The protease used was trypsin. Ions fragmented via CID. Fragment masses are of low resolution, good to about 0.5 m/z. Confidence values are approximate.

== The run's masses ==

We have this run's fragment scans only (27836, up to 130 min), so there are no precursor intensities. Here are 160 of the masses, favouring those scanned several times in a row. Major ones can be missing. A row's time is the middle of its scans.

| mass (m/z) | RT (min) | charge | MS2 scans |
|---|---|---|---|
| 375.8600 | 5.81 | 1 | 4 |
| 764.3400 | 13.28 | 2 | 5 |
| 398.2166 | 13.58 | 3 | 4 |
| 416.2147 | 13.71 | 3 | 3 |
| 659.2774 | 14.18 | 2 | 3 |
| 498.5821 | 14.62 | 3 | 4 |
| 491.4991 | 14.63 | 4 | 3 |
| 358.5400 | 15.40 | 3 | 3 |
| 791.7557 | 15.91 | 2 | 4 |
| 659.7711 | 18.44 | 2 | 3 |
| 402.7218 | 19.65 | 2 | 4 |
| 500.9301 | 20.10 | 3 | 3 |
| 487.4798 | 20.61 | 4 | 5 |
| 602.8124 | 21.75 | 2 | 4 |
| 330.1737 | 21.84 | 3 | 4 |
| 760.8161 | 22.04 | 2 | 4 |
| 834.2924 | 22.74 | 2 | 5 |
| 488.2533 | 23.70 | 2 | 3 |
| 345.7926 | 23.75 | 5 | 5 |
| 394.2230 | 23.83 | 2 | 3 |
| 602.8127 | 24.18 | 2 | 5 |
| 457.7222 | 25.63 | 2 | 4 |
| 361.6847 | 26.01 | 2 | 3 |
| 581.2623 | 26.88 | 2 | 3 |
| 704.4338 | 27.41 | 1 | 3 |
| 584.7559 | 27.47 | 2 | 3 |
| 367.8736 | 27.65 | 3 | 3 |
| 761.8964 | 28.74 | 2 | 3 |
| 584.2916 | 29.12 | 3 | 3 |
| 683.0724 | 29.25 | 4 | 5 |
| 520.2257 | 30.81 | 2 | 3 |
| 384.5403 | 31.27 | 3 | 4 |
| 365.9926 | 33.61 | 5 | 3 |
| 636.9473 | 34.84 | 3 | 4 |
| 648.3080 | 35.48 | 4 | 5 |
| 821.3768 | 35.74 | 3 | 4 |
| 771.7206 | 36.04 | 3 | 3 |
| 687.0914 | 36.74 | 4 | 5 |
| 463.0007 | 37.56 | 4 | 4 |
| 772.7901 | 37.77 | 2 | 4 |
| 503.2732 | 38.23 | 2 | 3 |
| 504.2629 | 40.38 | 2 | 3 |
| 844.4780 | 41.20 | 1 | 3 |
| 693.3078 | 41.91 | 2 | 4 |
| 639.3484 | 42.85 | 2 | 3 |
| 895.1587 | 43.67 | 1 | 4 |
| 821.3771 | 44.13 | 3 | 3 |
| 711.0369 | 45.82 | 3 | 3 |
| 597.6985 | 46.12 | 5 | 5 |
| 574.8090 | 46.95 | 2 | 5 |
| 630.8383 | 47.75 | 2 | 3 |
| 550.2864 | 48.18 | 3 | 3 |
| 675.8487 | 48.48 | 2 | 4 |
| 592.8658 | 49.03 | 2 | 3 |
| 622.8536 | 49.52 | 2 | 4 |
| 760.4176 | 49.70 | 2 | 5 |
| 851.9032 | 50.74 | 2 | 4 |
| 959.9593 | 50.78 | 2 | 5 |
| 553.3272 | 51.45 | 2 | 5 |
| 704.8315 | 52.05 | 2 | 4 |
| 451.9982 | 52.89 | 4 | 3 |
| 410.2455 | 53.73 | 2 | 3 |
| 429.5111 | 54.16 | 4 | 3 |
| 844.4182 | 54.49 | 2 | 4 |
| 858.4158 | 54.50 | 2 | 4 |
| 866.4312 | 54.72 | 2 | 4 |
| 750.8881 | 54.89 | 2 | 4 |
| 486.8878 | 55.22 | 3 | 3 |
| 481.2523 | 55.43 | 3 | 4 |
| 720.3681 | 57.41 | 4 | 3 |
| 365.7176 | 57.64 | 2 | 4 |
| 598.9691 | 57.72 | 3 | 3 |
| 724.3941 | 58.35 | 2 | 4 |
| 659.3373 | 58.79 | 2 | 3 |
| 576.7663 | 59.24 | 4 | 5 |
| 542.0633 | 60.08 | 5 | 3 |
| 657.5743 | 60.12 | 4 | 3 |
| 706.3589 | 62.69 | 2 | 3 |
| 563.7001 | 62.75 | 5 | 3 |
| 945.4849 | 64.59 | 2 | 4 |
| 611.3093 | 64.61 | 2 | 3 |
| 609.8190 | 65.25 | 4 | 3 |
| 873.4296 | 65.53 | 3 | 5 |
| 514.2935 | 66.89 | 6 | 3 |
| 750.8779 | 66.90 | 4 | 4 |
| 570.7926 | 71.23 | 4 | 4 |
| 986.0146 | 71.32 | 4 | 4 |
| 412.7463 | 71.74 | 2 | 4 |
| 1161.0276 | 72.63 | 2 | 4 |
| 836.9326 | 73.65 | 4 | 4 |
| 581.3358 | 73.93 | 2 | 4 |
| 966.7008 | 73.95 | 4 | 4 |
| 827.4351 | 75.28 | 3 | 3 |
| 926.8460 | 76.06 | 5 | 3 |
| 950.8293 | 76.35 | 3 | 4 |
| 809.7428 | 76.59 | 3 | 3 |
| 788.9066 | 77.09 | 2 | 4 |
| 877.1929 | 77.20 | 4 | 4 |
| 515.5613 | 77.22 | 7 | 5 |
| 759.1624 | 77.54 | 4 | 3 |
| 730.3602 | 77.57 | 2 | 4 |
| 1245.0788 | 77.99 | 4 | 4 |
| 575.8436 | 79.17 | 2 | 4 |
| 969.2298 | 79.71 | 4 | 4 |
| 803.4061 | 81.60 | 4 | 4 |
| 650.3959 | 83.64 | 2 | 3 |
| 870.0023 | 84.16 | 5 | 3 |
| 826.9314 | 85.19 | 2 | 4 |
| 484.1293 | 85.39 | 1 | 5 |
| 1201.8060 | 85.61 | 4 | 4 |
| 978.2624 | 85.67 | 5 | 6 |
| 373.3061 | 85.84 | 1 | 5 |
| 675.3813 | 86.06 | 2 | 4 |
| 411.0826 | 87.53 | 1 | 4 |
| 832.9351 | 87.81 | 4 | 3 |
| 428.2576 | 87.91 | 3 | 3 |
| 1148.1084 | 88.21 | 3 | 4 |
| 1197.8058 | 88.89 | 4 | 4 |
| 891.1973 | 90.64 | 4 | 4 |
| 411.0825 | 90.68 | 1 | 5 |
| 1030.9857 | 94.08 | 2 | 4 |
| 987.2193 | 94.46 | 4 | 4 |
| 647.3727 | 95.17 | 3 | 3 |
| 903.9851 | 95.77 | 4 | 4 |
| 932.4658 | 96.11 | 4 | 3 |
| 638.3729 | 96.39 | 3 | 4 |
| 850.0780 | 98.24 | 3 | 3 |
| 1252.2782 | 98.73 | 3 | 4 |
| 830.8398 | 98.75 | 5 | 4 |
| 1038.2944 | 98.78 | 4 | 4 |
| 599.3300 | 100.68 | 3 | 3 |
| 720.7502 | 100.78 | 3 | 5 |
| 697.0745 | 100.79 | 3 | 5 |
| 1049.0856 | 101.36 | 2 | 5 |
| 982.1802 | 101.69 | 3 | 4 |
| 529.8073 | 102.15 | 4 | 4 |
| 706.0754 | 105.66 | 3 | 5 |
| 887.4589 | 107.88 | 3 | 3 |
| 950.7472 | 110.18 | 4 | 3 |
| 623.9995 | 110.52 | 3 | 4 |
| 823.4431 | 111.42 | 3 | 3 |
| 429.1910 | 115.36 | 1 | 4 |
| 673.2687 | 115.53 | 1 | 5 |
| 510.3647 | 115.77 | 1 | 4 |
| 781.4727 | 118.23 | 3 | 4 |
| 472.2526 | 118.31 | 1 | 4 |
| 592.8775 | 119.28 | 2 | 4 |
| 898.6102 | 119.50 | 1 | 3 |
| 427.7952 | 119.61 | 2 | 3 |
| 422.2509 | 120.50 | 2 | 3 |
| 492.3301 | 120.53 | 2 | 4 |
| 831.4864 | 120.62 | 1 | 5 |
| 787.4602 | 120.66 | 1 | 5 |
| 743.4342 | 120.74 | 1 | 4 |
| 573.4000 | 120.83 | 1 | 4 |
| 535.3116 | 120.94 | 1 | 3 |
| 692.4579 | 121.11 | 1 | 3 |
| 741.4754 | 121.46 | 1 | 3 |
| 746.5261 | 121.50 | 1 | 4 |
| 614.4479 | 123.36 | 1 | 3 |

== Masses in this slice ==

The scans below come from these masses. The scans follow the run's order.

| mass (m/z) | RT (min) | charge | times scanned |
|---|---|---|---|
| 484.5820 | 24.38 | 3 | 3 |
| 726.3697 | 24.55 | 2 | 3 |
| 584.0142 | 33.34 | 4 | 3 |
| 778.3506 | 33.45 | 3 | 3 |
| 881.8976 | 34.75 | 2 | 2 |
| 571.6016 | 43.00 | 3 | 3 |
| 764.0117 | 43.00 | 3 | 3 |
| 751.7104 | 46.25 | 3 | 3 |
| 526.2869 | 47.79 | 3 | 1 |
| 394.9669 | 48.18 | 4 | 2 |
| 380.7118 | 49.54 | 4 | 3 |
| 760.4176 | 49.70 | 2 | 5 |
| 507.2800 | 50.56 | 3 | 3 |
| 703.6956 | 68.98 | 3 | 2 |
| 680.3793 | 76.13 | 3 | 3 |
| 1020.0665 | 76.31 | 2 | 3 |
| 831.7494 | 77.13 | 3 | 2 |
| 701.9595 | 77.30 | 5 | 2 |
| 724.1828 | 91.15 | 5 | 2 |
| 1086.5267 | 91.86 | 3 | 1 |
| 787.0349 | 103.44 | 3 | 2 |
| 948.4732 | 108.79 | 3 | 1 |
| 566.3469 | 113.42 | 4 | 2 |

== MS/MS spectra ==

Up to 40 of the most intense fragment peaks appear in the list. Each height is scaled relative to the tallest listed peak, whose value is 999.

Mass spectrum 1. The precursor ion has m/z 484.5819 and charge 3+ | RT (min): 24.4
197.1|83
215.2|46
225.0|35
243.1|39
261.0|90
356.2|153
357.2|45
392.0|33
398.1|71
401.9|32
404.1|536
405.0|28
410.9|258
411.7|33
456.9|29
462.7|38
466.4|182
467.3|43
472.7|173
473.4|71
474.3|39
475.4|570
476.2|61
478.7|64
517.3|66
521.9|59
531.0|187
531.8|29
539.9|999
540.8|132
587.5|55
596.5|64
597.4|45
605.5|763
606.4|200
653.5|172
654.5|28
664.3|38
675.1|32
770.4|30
Peptide: EIMEERFGQKGK (prob. 99%)
Labelled peaks: 215.2 = a2; 225.0 = b2-H2O; 243.1 = b2; 356.2 = b3-H2O; 357.2 = b3-H2O+i; 404.1 = y10(3+); 410.9 = y7(2+); 466.4 = y8-H2O(2+); 475.4 = y8(2+); 517.3 = y5; 531.0 = y9-H2O(2+); 539.9 = y9(2+); 605.5 = y10(2+); 653.5 = b11(2+); 664.3 = y6

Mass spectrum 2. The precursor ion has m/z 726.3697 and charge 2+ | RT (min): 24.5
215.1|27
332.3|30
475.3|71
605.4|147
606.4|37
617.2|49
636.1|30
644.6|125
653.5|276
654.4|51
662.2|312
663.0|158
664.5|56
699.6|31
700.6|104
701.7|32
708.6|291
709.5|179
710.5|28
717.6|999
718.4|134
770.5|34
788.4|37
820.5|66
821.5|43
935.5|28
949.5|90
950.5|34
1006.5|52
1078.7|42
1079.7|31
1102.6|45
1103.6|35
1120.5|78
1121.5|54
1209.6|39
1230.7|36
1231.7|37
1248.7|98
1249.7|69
Peptide: EIMEERFGQKGK (prob. 99%)
Labelled peaks: 215.1 = a2; 332.3 = y3; 605.4 = y10(2+); 662.2 = y11(2+); 664.5 = y6; 717.6 = precursor-H2O(2+); 770.5 = b6-H2O; 788.4 = b6; 820.5 = y7; 821.5 = y7+i; 935.5 = b7; 949.5 = y8; 950.5 = y8+i; 1078.7 = y9; 1079.7 = y9+i; 1102.6 = b9-H2O; 1120.5 = b9; 1121.5 = b9+i; 1209.6 = y10; 1230.7 = b10-H2O; 1231.7 = b10-NH3; 1248.7 = b10; 1249.7 = b10+i

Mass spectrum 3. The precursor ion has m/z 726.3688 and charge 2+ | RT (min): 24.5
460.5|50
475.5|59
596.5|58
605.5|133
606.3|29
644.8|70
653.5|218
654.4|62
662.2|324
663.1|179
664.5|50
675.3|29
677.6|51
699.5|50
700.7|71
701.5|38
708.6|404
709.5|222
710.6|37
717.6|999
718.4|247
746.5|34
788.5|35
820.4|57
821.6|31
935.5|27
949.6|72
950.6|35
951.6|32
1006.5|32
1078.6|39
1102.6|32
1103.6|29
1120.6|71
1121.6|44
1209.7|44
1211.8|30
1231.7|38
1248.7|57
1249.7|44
The same precursor as scan 2 and at about the same time. Recurring here: that scan's b9, b10, y6, y8, y9, y10, y10(2+) and y11(2+).
Peptide: EIMEERFGQKGK (prob. 99%)
Labelled peaks: 460.5 = y4; 605.5 = y10(2+); 662.2 = y11(2+); 664.5 = y6; 717.6 = precursor-H2O(2+); 788.5 = b6; 935.5 = b7; 949.6 = y8; 950.6 = y8+i; 1078.6 = y9; 1102.6 = b9-H2O; 1120.6 = b9; 1121.6 = b9+i; 1209.7 = y10; 1231.7 = b10-NH3; 1248.7 = b10; 1249.7 = b10+i

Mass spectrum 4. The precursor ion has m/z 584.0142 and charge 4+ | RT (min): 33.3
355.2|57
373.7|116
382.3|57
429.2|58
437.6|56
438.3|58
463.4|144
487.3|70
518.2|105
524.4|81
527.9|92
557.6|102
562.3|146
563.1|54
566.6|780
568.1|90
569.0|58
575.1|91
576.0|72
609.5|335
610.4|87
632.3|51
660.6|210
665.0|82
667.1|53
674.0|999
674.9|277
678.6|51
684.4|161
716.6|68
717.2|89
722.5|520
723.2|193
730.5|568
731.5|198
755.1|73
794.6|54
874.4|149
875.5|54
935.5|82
Peptide: APDAYNNQIEYEHRAPEC(cam)R (prob. 99%)
Labelled peaks: 355.2 = b4; 463.4 = y7(2+); 487.3 = y11(3+); 518.2 = b5; 527.9 = y8(2+); 568.1 = y13(3+) or b14(3+); 609.5 = y9(2+); 660.6 = y15(3+); 665.0 = y10-H2O(2+); 674.0 = y10(2+); 722.5 = y17(3+); 730.5 = y11(2+); 794.6 = y12(2+); 874.4 = b8; 875.5 = b8+i; 935.5 = b16(2+)

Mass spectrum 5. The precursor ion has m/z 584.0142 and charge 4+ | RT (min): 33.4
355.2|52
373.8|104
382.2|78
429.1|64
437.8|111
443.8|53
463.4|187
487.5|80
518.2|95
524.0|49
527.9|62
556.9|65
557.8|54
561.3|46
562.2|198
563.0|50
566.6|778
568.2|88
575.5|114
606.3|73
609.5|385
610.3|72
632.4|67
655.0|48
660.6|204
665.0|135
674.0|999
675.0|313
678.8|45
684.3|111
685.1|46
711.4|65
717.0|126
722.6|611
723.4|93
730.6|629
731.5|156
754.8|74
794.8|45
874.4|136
Same precursor as scan 4 and at about the same time. Recurring here: that scan's b8, y7(2+), y8(2+), y9(2+), y10(2+), y11(2+), y15(3+) and y17(3+).
Peptide: APDAYNNQIEYEHRAPEC(cam)R (prob. 99%)
Labelled peaks: 355.2 = b4; 373.8 = b7(2+); 437.8 = b8(2+); 463.4 = y7(2+); 518.2 = b5; 527.9 = y8(2+); 561.3 = y4; 568.2 = y13(3+) or b14(3+); 609.5 = y9(2+); 660.6 = y15(3+); 665.0 = y10-H2O(2+); 674.0 = y10(2+); 684.3 = y16(3+); 722.6 = y17(3+); 730.6 = y11(2+); 874.4 = b8

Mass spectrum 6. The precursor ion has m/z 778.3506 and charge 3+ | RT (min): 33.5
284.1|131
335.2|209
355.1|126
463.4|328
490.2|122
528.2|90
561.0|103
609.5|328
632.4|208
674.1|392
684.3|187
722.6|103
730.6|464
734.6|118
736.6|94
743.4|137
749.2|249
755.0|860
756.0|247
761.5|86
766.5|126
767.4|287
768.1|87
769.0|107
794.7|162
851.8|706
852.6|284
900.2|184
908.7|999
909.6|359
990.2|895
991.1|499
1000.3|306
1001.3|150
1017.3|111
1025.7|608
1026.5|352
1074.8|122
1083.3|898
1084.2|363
Same neutral mass as scan 4, in a different charge state and at about the same time. The peaks in common include scan 4's b4, y7(2+), y8(2+), y9(2+), y10(2+), y11(2+), y12(2+) and y17(3+).
Peptide: APDAYNNQIEYEHRAPEC(cam)R (prob. 99%)
Labelled peaks: 284.1 = b3; 335.2 = y2; 355.1 = b4; 463.4 = y7(2+); 490.2 = a5; 528.2 = y8(2+); 609.5 = y9(2+); 632.4 = y5 or b6; 674.1 = y10(2+); 684.3 = y16(3+); 722.6 = y17(3+); 730.6 = y11(2+); 755.0 = y18(3+); 794.7 = y12(2+); 851.8 = y13(2+) or b14(2+); 908.7 = y14(2+); 990.2 = y15(2+); 1000.3 = b17(2+); 1025.7 = y16(2+); 1083.3 = y17(2+)

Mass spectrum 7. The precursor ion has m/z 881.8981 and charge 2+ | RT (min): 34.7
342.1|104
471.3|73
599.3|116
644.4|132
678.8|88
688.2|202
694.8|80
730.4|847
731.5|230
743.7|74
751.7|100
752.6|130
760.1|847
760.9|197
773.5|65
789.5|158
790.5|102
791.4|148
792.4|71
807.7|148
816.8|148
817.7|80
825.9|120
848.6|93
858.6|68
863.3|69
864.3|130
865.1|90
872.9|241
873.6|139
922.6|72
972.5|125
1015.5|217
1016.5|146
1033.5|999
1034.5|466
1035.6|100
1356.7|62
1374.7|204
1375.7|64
Peptide: EDNREFGGKPEDEQL (prob. 99%)
Labelled peaks: 342.1 = b3-NH3; 644.4 = b5; 730.4 = y6; 731.5 = y6+i; 752.6 = b13(2+); 760.1 = y13(2+); 773.5 = b6-H2O; 791.4 = b6; 792.4 = b6+i; 858.6 = y7; 872.9 = precursor-H2O(2+); 972.5 = y9; 1015.5 = b9-H2O; 1033.5 = b9; 1034.5 = b9+i; 1356.7 = b12-H2O; 1374.7 = b12; 1375.7 = b12+i

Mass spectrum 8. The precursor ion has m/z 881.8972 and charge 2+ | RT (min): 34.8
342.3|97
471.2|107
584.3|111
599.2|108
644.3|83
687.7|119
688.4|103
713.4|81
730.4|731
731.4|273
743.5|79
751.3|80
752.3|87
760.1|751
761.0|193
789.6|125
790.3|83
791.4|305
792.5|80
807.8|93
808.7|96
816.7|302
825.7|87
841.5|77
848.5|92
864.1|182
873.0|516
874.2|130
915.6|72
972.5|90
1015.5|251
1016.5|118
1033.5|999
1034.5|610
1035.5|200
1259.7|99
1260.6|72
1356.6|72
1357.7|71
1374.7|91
The same precursor as scan 7 and at about the same time. Shared peaks include scan 7's b5, b6, b9, b12, b13(2+), y6, y9 and y13(2+).
Peptide: EDNREFGGKPEDEQL (prob. 99%)
Labelled peaks: 342.3 = b3-NH3; 644.3 = b5; 713.4 = y6-NH3; 730.4 = y6; 731.4 = y6+i; 743.5 = b13-H2O(2+); 752.3 = b13(2+); 760.1 = y13(2+); 791.4 = b6; 792.5 = b6+i; 816.7 = b14(2+); 841.5 = y7-NH3; 848.5 = b7; 873.0 = precursor-H2O(2+); 915.6 = y8; 972.5 = y9; 1015.5 = b9-H2O; 1033.5 = b9; 1034.5 = b9+i; 1259.7 = b11; 1260.6 = b11+i; 1356.6 = b12-H2O; 1374.7 = b12

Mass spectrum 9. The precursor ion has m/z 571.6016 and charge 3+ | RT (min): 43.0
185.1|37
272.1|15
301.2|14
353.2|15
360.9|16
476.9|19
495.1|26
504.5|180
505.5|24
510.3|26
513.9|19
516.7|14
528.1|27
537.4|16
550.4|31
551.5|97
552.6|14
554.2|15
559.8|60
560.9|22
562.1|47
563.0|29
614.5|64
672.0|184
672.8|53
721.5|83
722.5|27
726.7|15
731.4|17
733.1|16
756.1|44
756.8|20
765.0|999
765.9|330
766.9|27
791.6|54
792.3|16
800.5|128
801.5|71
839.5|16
Peptide: LASVDQFRDSMDNSK (prob. 99%)
Labelled peaks: 185.1 = b2; 504.5 = y13-H2O(3+); 550.4 = y9(2+); 551.5 = b10-H2O(2+); 672.0 = y11(2+); 721.5 = y12(2+); 765.0 = y13(2+); 800.5 = y14(2+)

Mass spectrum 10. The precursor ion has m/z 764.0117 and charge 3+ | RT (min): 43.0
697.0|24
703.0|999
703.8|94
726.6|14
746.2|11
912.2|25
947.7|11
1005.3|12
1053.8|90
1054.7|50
Peptide: LAPDAYNNQIEYEHRAPEC(cam) (prob. 60%)
Labelled peaks: 703.0 = y17(3+); 912.2 = y14(2+); 1053.8 = y17(2+)

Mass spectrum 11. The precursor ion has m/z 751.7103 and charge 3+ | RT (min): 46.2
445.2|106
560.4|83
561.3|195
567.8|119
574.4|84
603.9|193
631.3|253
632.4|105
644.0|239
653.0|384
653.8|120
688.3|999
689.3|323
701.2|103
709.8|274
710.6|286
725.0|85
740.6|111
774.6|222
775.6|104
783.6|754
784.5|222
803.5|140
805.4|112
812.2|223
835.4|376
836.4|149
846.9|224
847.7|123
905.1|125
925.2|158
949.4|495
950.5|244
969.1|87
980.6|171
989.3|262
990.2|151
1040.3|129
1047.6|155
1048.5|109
Peptide: IYQRPFGGQSK(ac)NFGGEQAAR (prob. 99%)
Labelled peaks: 445.2 = y4; 560.4 = y10(2+); 561.3 = b4; 567.8 = b10(2+); 574.4 = y5; 603.9 = y11(2+) or b16(3+); 631.3 = y6; 632.4 = y6+i; 644.0 = b11-H2O(2+); 653.0 = b11(2+); 688.3 = y7; 689.3 = y7+i; 709.8 = b12(2+); 725.0 = y14(2+); 783.6 = b13(2+); 805.4 = b6; 812.2 = b14(2+); 835.4 = y8; 836.4 = y8+i; 846.9 = y16(2+); 905.1 = b16(2+); 925.2 = y17(2+); 949.4 = y9; 950.5 = y9+i; 969.1 = b17(2+); 989.3 = y18(2+); 1040.3 = b19(2+); 1047.6 = b9; 1048.5 = b9+i

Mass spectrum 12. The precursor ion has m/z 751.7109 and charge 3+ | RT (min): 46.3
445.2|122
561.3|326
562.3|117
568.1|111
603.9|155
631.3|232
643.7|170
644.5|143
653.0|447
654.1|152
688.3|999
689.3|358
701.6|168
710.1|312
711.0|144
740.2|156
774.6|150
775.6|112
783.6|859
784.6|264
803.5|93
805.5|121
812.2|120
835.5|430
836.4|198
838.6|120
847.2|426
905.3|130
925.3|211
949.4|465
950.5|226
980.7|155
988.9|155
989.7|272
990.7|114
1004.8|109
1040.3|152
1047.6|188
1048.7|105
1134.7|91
The same precursor as scan 11 and at about the same time. The peaks in common include that scan's b19(2+), y4, y6, y7, y8, y9, y16(2+) and y18(2+).
Peptide: IYQRPFGGQSK(ac)NFGGEQAAR (prob. 99%)
Labelled peaks: 445.2 = y4; 561.3 = b4; 562.3 = b4+i; 568.1 = b10(2+); 603.9 = y11(2+) or b16(3+); 631.3 = y6; 653.0 = b11(2+); 688.3 = y7; 689.3 = y7+i; 710.1 = b12(2+); 783.6 = b13(2+); 805.5 = b6; 812.2 = b14(2+); 835.5 = y8; 836.4 = y8+i; 847.2 = y16(2+); 905.3 = b16(2+); 949.4 = y9; 950.5 = y9+i; 988.9 = y18(2+); 1004.8 = b18(2+); 1040.3 = b19(2+); 1047.6 = b9; 1048.7 = b9+i; 1134.7 = b10

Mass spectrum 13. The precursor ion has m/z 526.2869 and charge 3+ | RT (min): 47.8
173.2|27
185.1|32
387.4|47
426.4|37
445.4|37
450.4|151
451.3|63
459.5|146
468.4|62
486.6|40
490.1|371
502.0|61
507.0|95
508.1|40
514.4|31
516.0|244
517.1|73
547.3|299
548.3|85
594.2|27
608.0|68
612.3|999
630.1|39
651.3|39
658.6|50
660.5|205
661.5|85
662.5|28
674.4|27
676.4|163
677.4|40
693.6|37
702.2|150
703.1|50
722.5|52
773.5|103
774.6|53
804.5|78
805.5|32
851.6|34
Peptide: RSSSEEKLLC(cam)LVR (prob. 99%)
Labelled peaks: 450.4 = b8-H2O(2+); 459.5 = b8(2+); 507.0 = b9-H2O(2+) or y8-H2O(2+); 516.0 = b9(2+) or y8(2+); 547.3 = y4 or b5; 660.5 = y5; 661.5 = y5+i; 676.4 = b6; 677.4 = b6+i; 702.2 = b12(2+) or y12-H2O(2+); 773.5 = y6; 774.6 = y6+i; 804.5 = b7; 805.5 = b7+i

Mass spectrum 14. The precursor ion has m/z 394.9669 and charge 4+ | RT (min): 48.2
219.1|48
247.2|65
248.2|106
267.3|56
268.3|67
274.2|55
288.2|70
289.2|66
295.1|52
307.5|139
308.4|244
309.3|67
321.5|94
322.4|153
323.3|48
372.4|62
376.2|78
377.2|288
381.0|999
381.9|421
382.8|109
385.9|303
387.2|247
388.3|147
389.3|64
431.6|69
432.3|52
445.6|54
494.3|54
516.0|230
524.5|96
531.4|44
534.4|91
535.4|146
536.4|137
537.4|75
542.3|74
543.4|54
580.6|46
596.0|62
Peptide: no peptide assigned

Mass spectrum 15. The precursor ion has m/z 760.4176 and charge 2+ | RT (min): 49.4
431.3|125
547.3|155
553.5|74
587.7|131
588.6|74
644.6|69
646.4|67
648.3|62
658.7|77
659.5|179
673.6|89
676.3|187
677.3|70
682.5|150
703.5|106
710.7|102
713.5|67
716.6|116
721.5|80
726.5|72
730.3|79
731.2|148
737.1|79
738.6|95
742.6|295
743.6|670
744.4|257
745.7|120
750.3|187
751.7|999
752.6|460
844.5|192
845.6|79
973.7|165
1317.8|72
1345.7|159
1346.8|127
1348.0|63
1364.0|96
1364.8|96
Peptide: RSSSEEKLLCLVR (prob. 80%)
Labelled peaks: 547.3 = b5; 648.3 = a6; 673.6 = b12(2+) or y12-H2O(2+); 676.3 = b6; 677.3 = b6+i; 682.5 = y12(2+); 716.6 = y6; 751.7 = precursor-H2O(2+); 844.5 = y7; 845.6 = y7+i; 973.7 = y8; 1317.8 = a12; 1345.7 = b12; 1346.8 = b12+i

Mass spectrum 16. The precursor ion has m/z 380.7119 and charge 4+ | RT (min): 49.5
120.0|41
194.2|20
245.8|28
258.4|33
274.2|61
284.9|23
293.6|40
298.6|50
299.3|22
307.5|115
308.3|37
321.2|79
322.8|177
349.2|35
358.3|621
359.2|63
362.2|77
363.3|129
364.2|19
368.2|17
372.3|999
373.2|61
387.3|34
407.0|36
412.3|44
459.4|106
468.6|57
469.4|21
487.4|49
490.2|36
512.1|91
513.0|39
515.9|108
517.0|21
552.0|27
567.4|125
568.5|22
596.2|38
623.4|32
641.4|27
Peptide: RSSSEEKLLCLVR (prob. 99%)
Labelled peaks: 358.3 = y6(2+); 387.3 = y3; 459.4 = b8(2+); 487.4 = y8(2+); 490.2 = y4; 515.9 = b9(2+); 552.0 = y9(2+); 567.4 = b10(2+)

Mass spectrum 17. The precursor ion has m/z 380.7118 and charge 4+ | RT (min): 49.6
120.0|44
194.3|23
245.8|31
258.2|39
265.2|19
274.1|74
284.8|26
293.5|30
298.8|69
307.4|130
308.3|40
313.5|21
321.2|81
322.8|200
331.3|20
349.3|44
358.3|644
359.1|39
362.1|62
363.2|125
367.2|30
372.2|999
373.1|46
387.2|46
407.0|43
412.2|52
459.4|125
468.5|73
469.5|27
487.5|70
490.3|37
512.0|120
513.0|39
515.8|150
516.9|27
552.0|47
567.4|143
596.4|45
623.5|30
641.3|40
The same precursor as scan 16 and at about the same time. Shared peaks include that scan's b8(2+), b9(2+), b10(2+), y3, y4, y6(2+), y8(2+) and y9(2+).
Peptide: RSSSEEKLLCLVR (prob. 99%)
Labelled peaks: 331.3 = b3; 358.3 = y6(2+); 387.2 = y3; 459.4 = b8(2+); 487.5 = y8(2+); 490.3 = y4; 515.8 = b9(2+); 552.0 = y9(2+); 567.4 = b10(2+)

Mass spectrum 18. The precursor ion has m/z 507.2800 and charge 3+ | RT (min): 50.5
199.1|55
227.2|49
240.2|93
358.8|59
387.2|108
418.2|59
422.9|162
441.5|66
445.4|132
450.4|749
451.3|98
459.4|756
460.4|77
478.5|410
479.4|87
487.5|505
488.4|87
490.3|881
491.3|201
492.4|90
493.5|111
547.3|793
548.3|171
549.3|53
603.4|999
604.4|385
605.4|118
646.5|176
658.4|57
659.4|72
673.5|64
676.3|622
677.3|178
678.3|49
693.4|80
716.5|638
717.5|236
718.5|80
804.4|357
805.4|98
Same neutral mass as scan 17, in a different charge state. The peaks in common include scan 17's b8(2+), y3, y4, y6(2+) and y8(2+).
Peptide: RSSSEEKLLCLVR (prob. 99%)
Labelled peaks: 227.2 = b2-NH3; 358.8 = y6(2+); 387.2 = y3; 418.2 = b4; 422.9 = y7(2+); 450.4 = b8-H2O(2+); 459.4 = b8(2+); 487.5 = y8(2+); 490.3 = y4; 491.3 = y4+i; 547.3 = b5; 548.3 = b5+i; 603.4 = y5; 604.4 = y5+i; 658.4 = b6-H2O; 659.4 = b6-NH3; 676.3 = b6; 677.3 = b6+i; 716.5 = y6; 717.5 = y6+i; 804.4 = b7; 805.4 = b7+i

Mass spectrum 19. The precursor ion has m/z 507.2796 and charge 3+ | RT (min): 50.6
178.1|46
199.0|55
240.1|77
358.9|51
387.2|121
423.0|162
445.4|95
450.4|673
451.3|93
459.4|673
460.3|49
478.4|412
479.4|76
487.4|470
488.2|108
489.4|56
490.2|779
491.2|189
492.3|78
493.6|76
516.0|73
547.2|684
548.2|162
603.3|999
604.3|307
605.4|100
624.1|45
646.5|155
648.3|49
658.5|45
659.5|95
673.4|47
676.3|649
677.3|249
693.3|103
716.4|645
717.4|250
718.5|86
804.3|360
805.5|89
The same neutral mass as scan 17, at another charge. Recurring here: that scan's b8(2+), b9(2+), y3, y4 and y8(2+).
Peptide: RSSSEEKLLCLVR (prob. 99%)
Labelled peaks: 358.9 = y6(2+); 387.2 = y3; 423.0 = y7(2+); 450.4 = b8-H2O(2+); 459.4 = b8(2+); 487.4 = y8(2+); 490.2 = y4; 491.2 = y4+i; 516.0 = b9(2+); 547.2 = b5; 548.2 = b5+i; 603.3 = y5; 604.3 = y5+i; 676.3 = b6; 677.3 = b6+i; 716.4 = y6; 717.4 = y6+i; 804.3 = b7; 805.5 = b7+i

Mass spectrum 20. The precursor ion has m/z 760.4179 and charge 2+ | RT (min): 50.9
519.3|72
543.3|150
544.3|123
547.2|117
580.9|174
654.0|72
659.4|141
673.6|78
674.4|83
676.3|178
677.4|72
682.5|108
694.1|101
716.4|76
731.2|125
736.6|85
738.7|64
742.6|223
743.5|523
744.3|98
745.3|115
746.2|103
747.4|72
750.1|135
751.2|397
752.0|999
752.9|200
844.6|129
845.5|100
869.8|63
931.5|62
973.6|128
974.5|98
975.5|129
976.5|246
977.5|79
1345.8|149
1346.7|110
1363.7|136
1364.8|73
Same neutral mass as scan 18, in a different charge state and at about the same time. The peaks in common include scan 18's b5, b6 and y6.
Peptide: RSSSEEKLLCLVR (prob. 80%)
Labelled peaks: 519.3 = a5; 547.2 = b5; 676.3 = b6; 677.4 = b6+i; 682.5 = y12(2+); 716.4 = y6; 751.2 = precursor-H2O(2+); 844.6 = y7; 973.6 = y8; 974.5 = y8+i; 1345.8 = b12; 1363.7 = y12; 1364.8 = y12+i

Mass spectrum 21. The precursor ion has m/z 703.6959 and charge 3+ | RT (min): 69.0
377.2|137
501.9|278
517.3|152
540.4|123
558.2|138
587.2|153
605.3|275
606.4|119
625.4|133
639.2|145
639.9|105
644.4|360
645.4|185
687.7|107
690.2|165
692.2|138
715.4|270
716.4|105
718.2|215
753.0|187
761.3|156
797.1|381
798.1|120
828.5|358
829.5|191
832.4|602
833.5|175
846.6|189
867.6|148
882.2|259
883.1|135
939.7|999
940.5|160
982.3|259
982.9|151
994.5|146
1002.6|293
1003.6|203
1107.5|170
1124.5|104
Peptide: C(cam)ADAVKEYGIK(ac)NLEVMVK (prob. 99%)
Labelled peaks: 377.2 = y3; 501.9 = y8(2+); 517.3 = b5; 605.3 = y5; 606.4 = y5+i; 639.2 = b11(2+); 753.0 = b13(2+); 797.1 = y13(2+); 832.4 = y7; 833.5 = y7+i; 846.6 = y14(2+); 882.2 = y15(2+); 939.7 = y16(2+); 982.3 = b17(2+); 994.5 = b9; 1002.6 = y8; 1003.6 = y8+i; 1107.5 = b10

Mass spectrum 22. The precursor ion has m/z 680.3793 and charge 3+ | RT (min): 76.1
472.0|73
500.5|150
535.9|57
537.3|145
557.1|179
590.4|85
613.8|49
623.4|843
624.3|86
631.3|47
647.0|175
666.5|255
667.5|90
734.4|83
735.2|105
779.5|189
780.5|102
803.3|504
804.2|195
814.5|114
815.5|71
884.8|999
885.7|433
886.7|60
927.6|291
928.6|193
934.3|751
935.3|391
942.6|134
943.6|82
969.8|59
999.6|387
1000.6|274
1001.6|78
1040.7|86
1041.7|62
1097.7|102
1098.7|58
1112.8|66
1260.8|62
Peptide: TAVYHEILIGYLEYVKK (prob. 99%)
Labelled peaks: 472.0 = y7(2+); 500.5 = y8(2+); 535.9 = y13(3+); 537.3 = y4; 557.1 = y9(2+); 590.4 = y14(3+); 613.8 = y10(2+); 623.4 = y15(3+); 647.0 = y16(3+); 666.5 = y5; 667.5 = y5+i; 734.4 = y12(2+); 779.5 = y6; 780.5 = y6+i; 803.3 = y13(2+); 814.5 = b7; 815.5 = b7+i; 884.8 = y14(2+); 927.6 = b8; 928.6 = b8+i; 934.3 = y15(2+); 942.6 = y7; 943.6 = y7+i; 969.8 = y16(2+); 999.6 = y8; 1000.6 = y8+i; 1040.7 = b9; 1041.7 = b9+i; 1097.7 = b10; 1098.7 = b10+i; 1112.8 = y9; 1260.8 = b11

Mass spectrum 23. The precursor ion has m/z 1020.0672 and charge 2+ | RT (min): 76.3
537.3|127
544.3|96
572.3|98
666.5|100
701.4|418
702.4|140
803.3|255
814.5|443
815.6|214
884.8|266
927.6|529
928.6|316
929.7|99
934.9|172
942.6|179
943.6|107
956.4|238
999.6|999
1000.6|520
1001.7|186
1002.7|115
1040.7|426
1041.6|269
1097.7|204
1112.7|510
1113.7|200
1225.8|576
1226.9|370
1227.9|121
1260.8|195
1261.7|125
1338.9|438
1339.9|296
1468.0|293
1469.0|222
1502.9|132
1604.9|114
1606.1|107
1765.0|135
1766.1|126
The same neutral mass as scan 22, in a different charge state and at about the same time. Recurring here: scan 22's b11, y4, y5, y7, y8, y9, y13(2+) and y14(2+).
Peptide: TAVYHEILIGYLEYVKK (prob. 99%)
Labelled peaks: 537.3 = y4; 544.3 = a5; 572.3 = b5; 666.5 = y5; 701.4 = b6; 702.4 = b6+i; 803.3 = y13(2+); 814.5 = b7; 815.6 = b7+i; 884.8 = y14(2+); 927.6 = b8; 928.6 = b8+i; 942.6 = y7; 943.6 = y7+i; 999.6 = y8; 1000.6 = y8+i; 1040.7 = b9; 1041.6 = b9+i; 1097.7 = b10; 1112.7 = y9; 1113.7 = y9+i; 1225.8 = y10; 1226.9 = y10+i; 1260.8 = b11; 1261.7 = b11+i; 1338.9 = y11; 1339.9 = y11+i; 1468.0 = y12; 1469.0 = y12+i; 1502.9 = b13; 1604.9 = y13; 1606.1 = y13+i; 1765.0 = b15; 1766.1 = b15+i

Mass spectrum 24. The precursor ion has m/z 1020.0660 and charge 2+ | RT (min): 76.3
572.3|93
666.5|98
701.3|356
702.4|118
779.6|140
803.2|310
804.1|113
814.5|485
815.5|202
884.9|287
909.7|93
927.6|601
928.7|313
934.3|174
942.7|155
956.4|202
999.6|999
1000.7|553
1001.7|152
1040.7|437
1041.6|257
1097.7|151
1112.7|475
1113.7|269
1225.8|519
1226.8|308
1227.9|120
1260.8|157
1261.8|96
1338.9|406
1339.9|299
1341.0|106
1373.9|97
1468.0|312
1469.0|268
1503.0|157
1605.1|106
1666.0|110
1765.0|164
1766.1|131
Same neutral mass as scan 22, at another charge and at about the same time. Shared peaks include that scan's y5, y6, y7, y8, y9, y13(2+), y14(2+) and y15(2+).
Peptide: TAVYHEILIGYLEYVKK (prob. 99%)
Labelled peaks: 572.3 = b5; 666.5 = y5; 701.3 = b6; 702.4 = b6+i; 779.6 = y6; 803.2 = y13(2+); 814.5 = b7; 815.5 = b7+i; 884.9 = y14(2+); 909.7 = b8-H2O; 927.6 = b8; 928.7 = b8+i; 934.3 = y15(2+); 942.7 = y7; 999.6 = y8; 1000.7 = y8+i; 1040.7 = b9; 1041.6 = b9+i; 1097.7 = b10; 1112.7 = y9; 1113.7 = y9+i; 1225.8 = y10; 1226.8 = y10+i; 1260.8 = b11; 1261.8 = b11+i; 1338.9 = y11; 1339.9 = y11+i; 1373.9 = b12; 1468.0 = y12; 1469.0 = y12+i; 1503.0 = b13; 1605.1 = y13; 1666.0 = b14; 1765.0 = b15; 1766.1 = b15+i

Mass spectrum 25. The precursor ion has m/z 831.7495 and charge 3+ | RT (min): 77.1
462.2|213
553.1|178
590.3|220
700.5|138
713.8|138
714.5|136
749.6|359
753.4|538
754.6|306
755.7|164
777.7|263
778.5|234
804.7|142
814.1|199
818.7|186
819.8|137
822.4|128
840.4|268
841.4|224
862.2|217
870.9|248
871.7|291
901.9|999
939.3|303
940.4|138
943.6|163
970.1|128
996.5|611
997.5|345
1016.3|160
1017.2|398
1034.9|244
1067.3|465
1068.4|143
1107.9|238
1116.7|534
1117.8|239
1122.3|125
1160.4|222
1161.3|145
Peptide: M(ox)KPVTLYDVAEYAGVSYQTVSR (prob. 90%)
Labelled peaks: 462.2 = y4; 590.3 = y5; 713.8 = b12(2+); 749.6 = b13(2+); 753.4 = y6; 754.6 = y6+i; 822.4 = y7-H2O; 840.4 = y7; 870.9 = b16(2+); 943.6 = b17-H2O(2+); 996.5 = y9; 997.5 = y9+i; 1016.3 = b18(2+); 1067.3 = b19(2+); 1116.7 = b20(2+); 1160.4 = b21(2+)

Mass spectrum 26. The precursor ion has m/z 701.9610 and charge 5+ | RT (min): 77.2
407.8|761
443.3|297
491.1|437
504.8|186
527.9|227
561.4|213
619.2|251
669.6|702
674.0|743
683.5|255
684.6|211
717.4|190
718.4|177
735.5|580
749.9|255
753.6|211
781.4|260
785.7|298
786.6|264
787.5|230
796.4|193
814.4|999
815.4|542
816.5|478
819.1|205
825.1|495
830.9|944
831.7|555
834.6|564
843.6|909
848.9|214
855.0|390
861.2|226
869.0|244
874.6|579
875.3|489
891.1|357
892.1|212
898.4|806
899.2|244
Peptide: unknown

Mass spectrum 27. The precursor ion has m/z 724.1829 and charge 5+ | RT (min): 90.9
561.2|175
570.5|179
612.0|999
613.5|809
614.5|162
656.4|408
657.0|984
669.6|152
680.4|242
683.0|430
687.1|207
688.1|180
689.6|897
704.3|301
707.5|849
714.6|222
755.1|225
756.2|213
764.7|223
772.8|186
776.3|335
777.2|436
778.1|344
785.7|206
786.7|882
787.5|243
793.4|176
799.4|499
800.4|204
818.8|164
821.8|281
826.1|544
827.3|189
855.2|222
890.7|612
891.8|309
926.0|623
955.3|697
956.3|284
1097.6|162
Peptide: FVDRGERPFVLGPTHEEVITDLIRNELSSYK (prob. 90%)
Labelled peaks: 570.5 = b15(3+); 612.0 = y10(2+); 613.5 = b16(3+); 669.6 = y11(2+); 683.0 = y17(3+); 689.6 = b18(3+); 704.3 = b6; 786.7 = b14(2+); 799.4 = b21(3+); 826.1 = y14(2+); 855.2 = b15(2+); 890.7 = y15(2+); 955.3 = y16(2+)

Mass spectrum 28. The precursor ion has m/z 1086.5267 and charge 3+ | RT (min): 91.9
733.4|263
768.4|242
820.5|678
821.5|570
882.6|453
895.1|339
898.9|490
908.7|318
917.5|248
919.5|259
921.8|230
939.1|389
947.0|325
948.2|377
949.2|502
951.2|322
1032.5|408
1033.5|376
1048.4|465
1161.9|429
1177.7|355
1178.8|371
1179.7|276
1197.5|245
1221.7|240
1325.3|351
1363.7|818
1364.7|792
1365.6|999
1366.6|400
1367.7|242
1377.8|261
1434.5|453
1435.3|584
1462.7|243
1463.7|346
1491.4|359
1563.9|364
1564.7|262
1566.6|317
Peptide: LASVDQFRDSMDNSKTVWEEVSGGLDIMK (prob. 90%)
Labelled peaks: 733.4 = y7; 820.5 = y8; 917.5 = b8; 919.5 = y9; 947.0 = y17(2+); 948.2 = b17(2+); 1032.5 = b9; 1048.4 = y10; 1177.7 = y11; 1363.7 = y12; 1364.7 = y12+i; 1365.6 = b12; 1366.6 = b12+i; 1377.8 = y24-H2O(2+); 1434.5 = b26(2+); 1462.7 = y13; 1563.9 = y14; 1564.7 = y14+i; 1566.6 = b14

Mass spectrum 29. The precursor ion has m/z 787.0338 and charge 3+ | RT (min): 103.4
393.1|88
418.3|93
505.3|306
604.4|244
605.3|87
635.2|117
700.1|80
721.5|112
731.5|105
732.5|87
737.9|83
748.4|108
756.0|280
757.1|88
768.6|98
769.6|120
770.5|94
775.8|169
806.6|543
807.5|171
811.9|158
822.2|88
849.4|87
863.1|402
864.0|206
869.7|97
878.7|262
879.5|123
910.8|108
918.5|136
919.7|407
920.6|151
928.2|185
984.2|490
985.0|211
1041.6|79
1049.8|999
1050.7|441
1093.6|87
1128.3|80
Peptide: none found

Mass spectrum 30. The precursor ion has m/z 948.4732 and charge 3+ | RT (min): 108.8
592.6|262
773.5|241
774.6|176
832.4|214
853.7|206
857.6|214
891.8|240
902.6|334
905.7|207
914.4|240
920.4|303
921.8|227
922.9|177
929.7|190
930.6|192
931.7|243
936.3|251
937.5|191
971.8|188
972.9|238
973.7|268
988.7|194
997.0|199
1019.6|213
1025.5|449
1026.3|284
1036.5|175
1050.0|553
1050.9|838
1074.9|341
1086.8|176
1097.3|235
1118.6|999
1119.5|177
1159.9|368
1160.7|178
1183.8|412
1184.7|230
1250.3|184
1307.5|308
Peptide: VVAQGAPYTWENLCQPLAEVDDVLGR (prob. 60%)
Labelled peaks: 592.6 = y11(2+); 773.5 = y7; 902.6 = y8; 936.3 = b17(2+); 971.8 = b18(2+); 973.7 = y9; 1086.8 = y10; 1159.9 = y20(2+); 1183.8 = y11; 1184.7 = y11+i; 1250.3 = b23(2+)

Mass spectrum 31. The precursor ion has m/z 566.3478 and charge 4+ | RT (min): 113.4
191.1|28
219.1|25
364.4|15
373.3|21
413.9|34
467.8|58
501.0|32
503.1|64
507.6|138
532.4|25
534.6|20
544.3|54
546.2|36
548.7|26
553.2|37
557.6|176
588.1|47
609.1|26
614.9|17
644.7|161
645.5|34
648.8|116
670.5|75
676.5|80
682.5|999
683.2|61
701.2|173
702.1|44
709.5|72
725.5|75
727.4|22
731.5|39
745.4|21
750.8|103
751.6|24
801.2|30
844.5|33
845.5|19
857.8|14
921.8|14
Peptide: AFTTQLTVLLM(ox)LVAKLSRLK (prob. 99%)
Labelled peaks: 191.1 = a2; 219.1 = b2; 588.1 = y10(2+); 644.7 = y11(2+); 648.8 = y17(3+); 682.5 = y18(3+); 701.2 = y12(2+); 727.4 = y6-NH3; 745.4 = b7-H2O; 750.8 = y13(2+); 801.2 = y14(2+); 844.5 = b8-H2O; 845.5 = b8-H2O+i

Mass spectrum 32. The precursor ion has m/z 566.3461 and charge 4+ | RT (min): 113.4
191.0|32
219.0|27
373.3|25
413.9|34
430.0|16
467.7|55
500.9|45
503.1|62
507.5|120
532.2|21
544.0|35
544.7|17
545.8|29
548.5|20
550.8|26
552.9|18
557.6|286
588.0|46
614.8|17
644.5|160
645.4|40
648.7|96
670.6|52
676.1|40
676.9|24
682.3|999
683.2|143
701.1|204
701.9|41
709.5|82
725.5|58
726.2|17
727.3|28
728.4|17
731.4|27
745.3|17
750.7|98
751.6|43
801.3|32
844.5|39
Same precursor as scan 31 and at about the same time. Recurring here: that scan's b2, y10(2+), y11(2+), y12(2+), y13(2+), y14(2+), y17(3+) and y18(3+).
Peptide: AFTTQLTVLLM(ox)LVAKLSRLK (prob. 99%)
Labelled peaks: 219.0 = b2; 532.2 = b5-NH3; 588.0 = y10(2+); 644.5 = y11(2+); 648.7 = y17(3+); 682.3 = y18(3+); 701.1 = y12(2+); 750.7 = y13(2+); 801.3 = y14(2+); 844.5 = b8-H2O

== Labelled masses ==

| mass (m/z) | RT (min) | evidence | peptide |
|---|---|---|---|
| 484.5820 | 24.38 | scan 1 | EIMEERFGQKGK |
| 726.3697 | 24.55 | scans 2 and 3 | EIMEERFGQKGK |
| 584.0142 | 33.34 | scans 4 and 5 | APDAYNNQIEYEHRAPEC(cam)R |
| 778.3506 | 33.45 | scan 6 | APDAYNNQIEYEHRAPEC(cam)R |
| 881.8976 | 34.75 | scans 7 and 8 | EDNREFGGKPEDEQL |
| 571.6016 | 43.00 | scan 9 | LASVDQFRDSMDNSK |
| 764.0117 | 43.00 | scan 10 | LAPDAYNNQIEYEHRAPEC(cam) (uncertain) |
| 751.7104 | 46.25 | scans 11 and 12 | IYQRPFGGQSK(ac)NFGGEQAAR |
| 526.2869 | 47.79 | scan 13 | RSSSEEKLLC(cam)LVR |
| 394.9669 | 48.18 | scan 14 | unknown |
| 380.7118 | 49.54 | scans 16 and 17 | RSSSEEKLLCLVR |
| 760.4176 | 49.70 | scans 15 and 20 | RSSSEEKLLCLVR (uncertain) |
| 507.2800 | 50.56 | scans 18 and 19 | RSSSEEKLLCLVR |
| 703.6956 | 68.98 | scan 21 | C(cam)ADAVKEYGIK(ac)NLEVMVK |
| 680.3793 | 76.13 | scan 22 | TAVYHEILIGYLEYVKK |
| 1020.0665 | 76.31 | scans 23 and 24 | TAVYHEILIGYLEYVKK |
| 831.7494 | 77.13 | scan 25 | M(ox)KPVTLYDVAEYAGVSYQTVSR |
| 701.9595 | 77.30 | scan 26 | unknown |
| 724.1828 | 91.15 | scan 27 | FVDRGERPFVLGPTHEEVITDLIRNELSSYK |
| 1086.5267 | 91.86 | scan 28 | LASVDQFRDSMDNSKTVWEEVSGGLDIMK |
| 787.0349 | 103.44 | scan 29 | unknown |
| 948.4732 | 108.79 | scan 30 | VVAQGAPYTWENLCQPLAEVDDVLGR (uncertain) |
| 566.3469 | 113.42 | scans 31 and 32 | AFTTQLTVLLM(ox)LVAKLSRLK |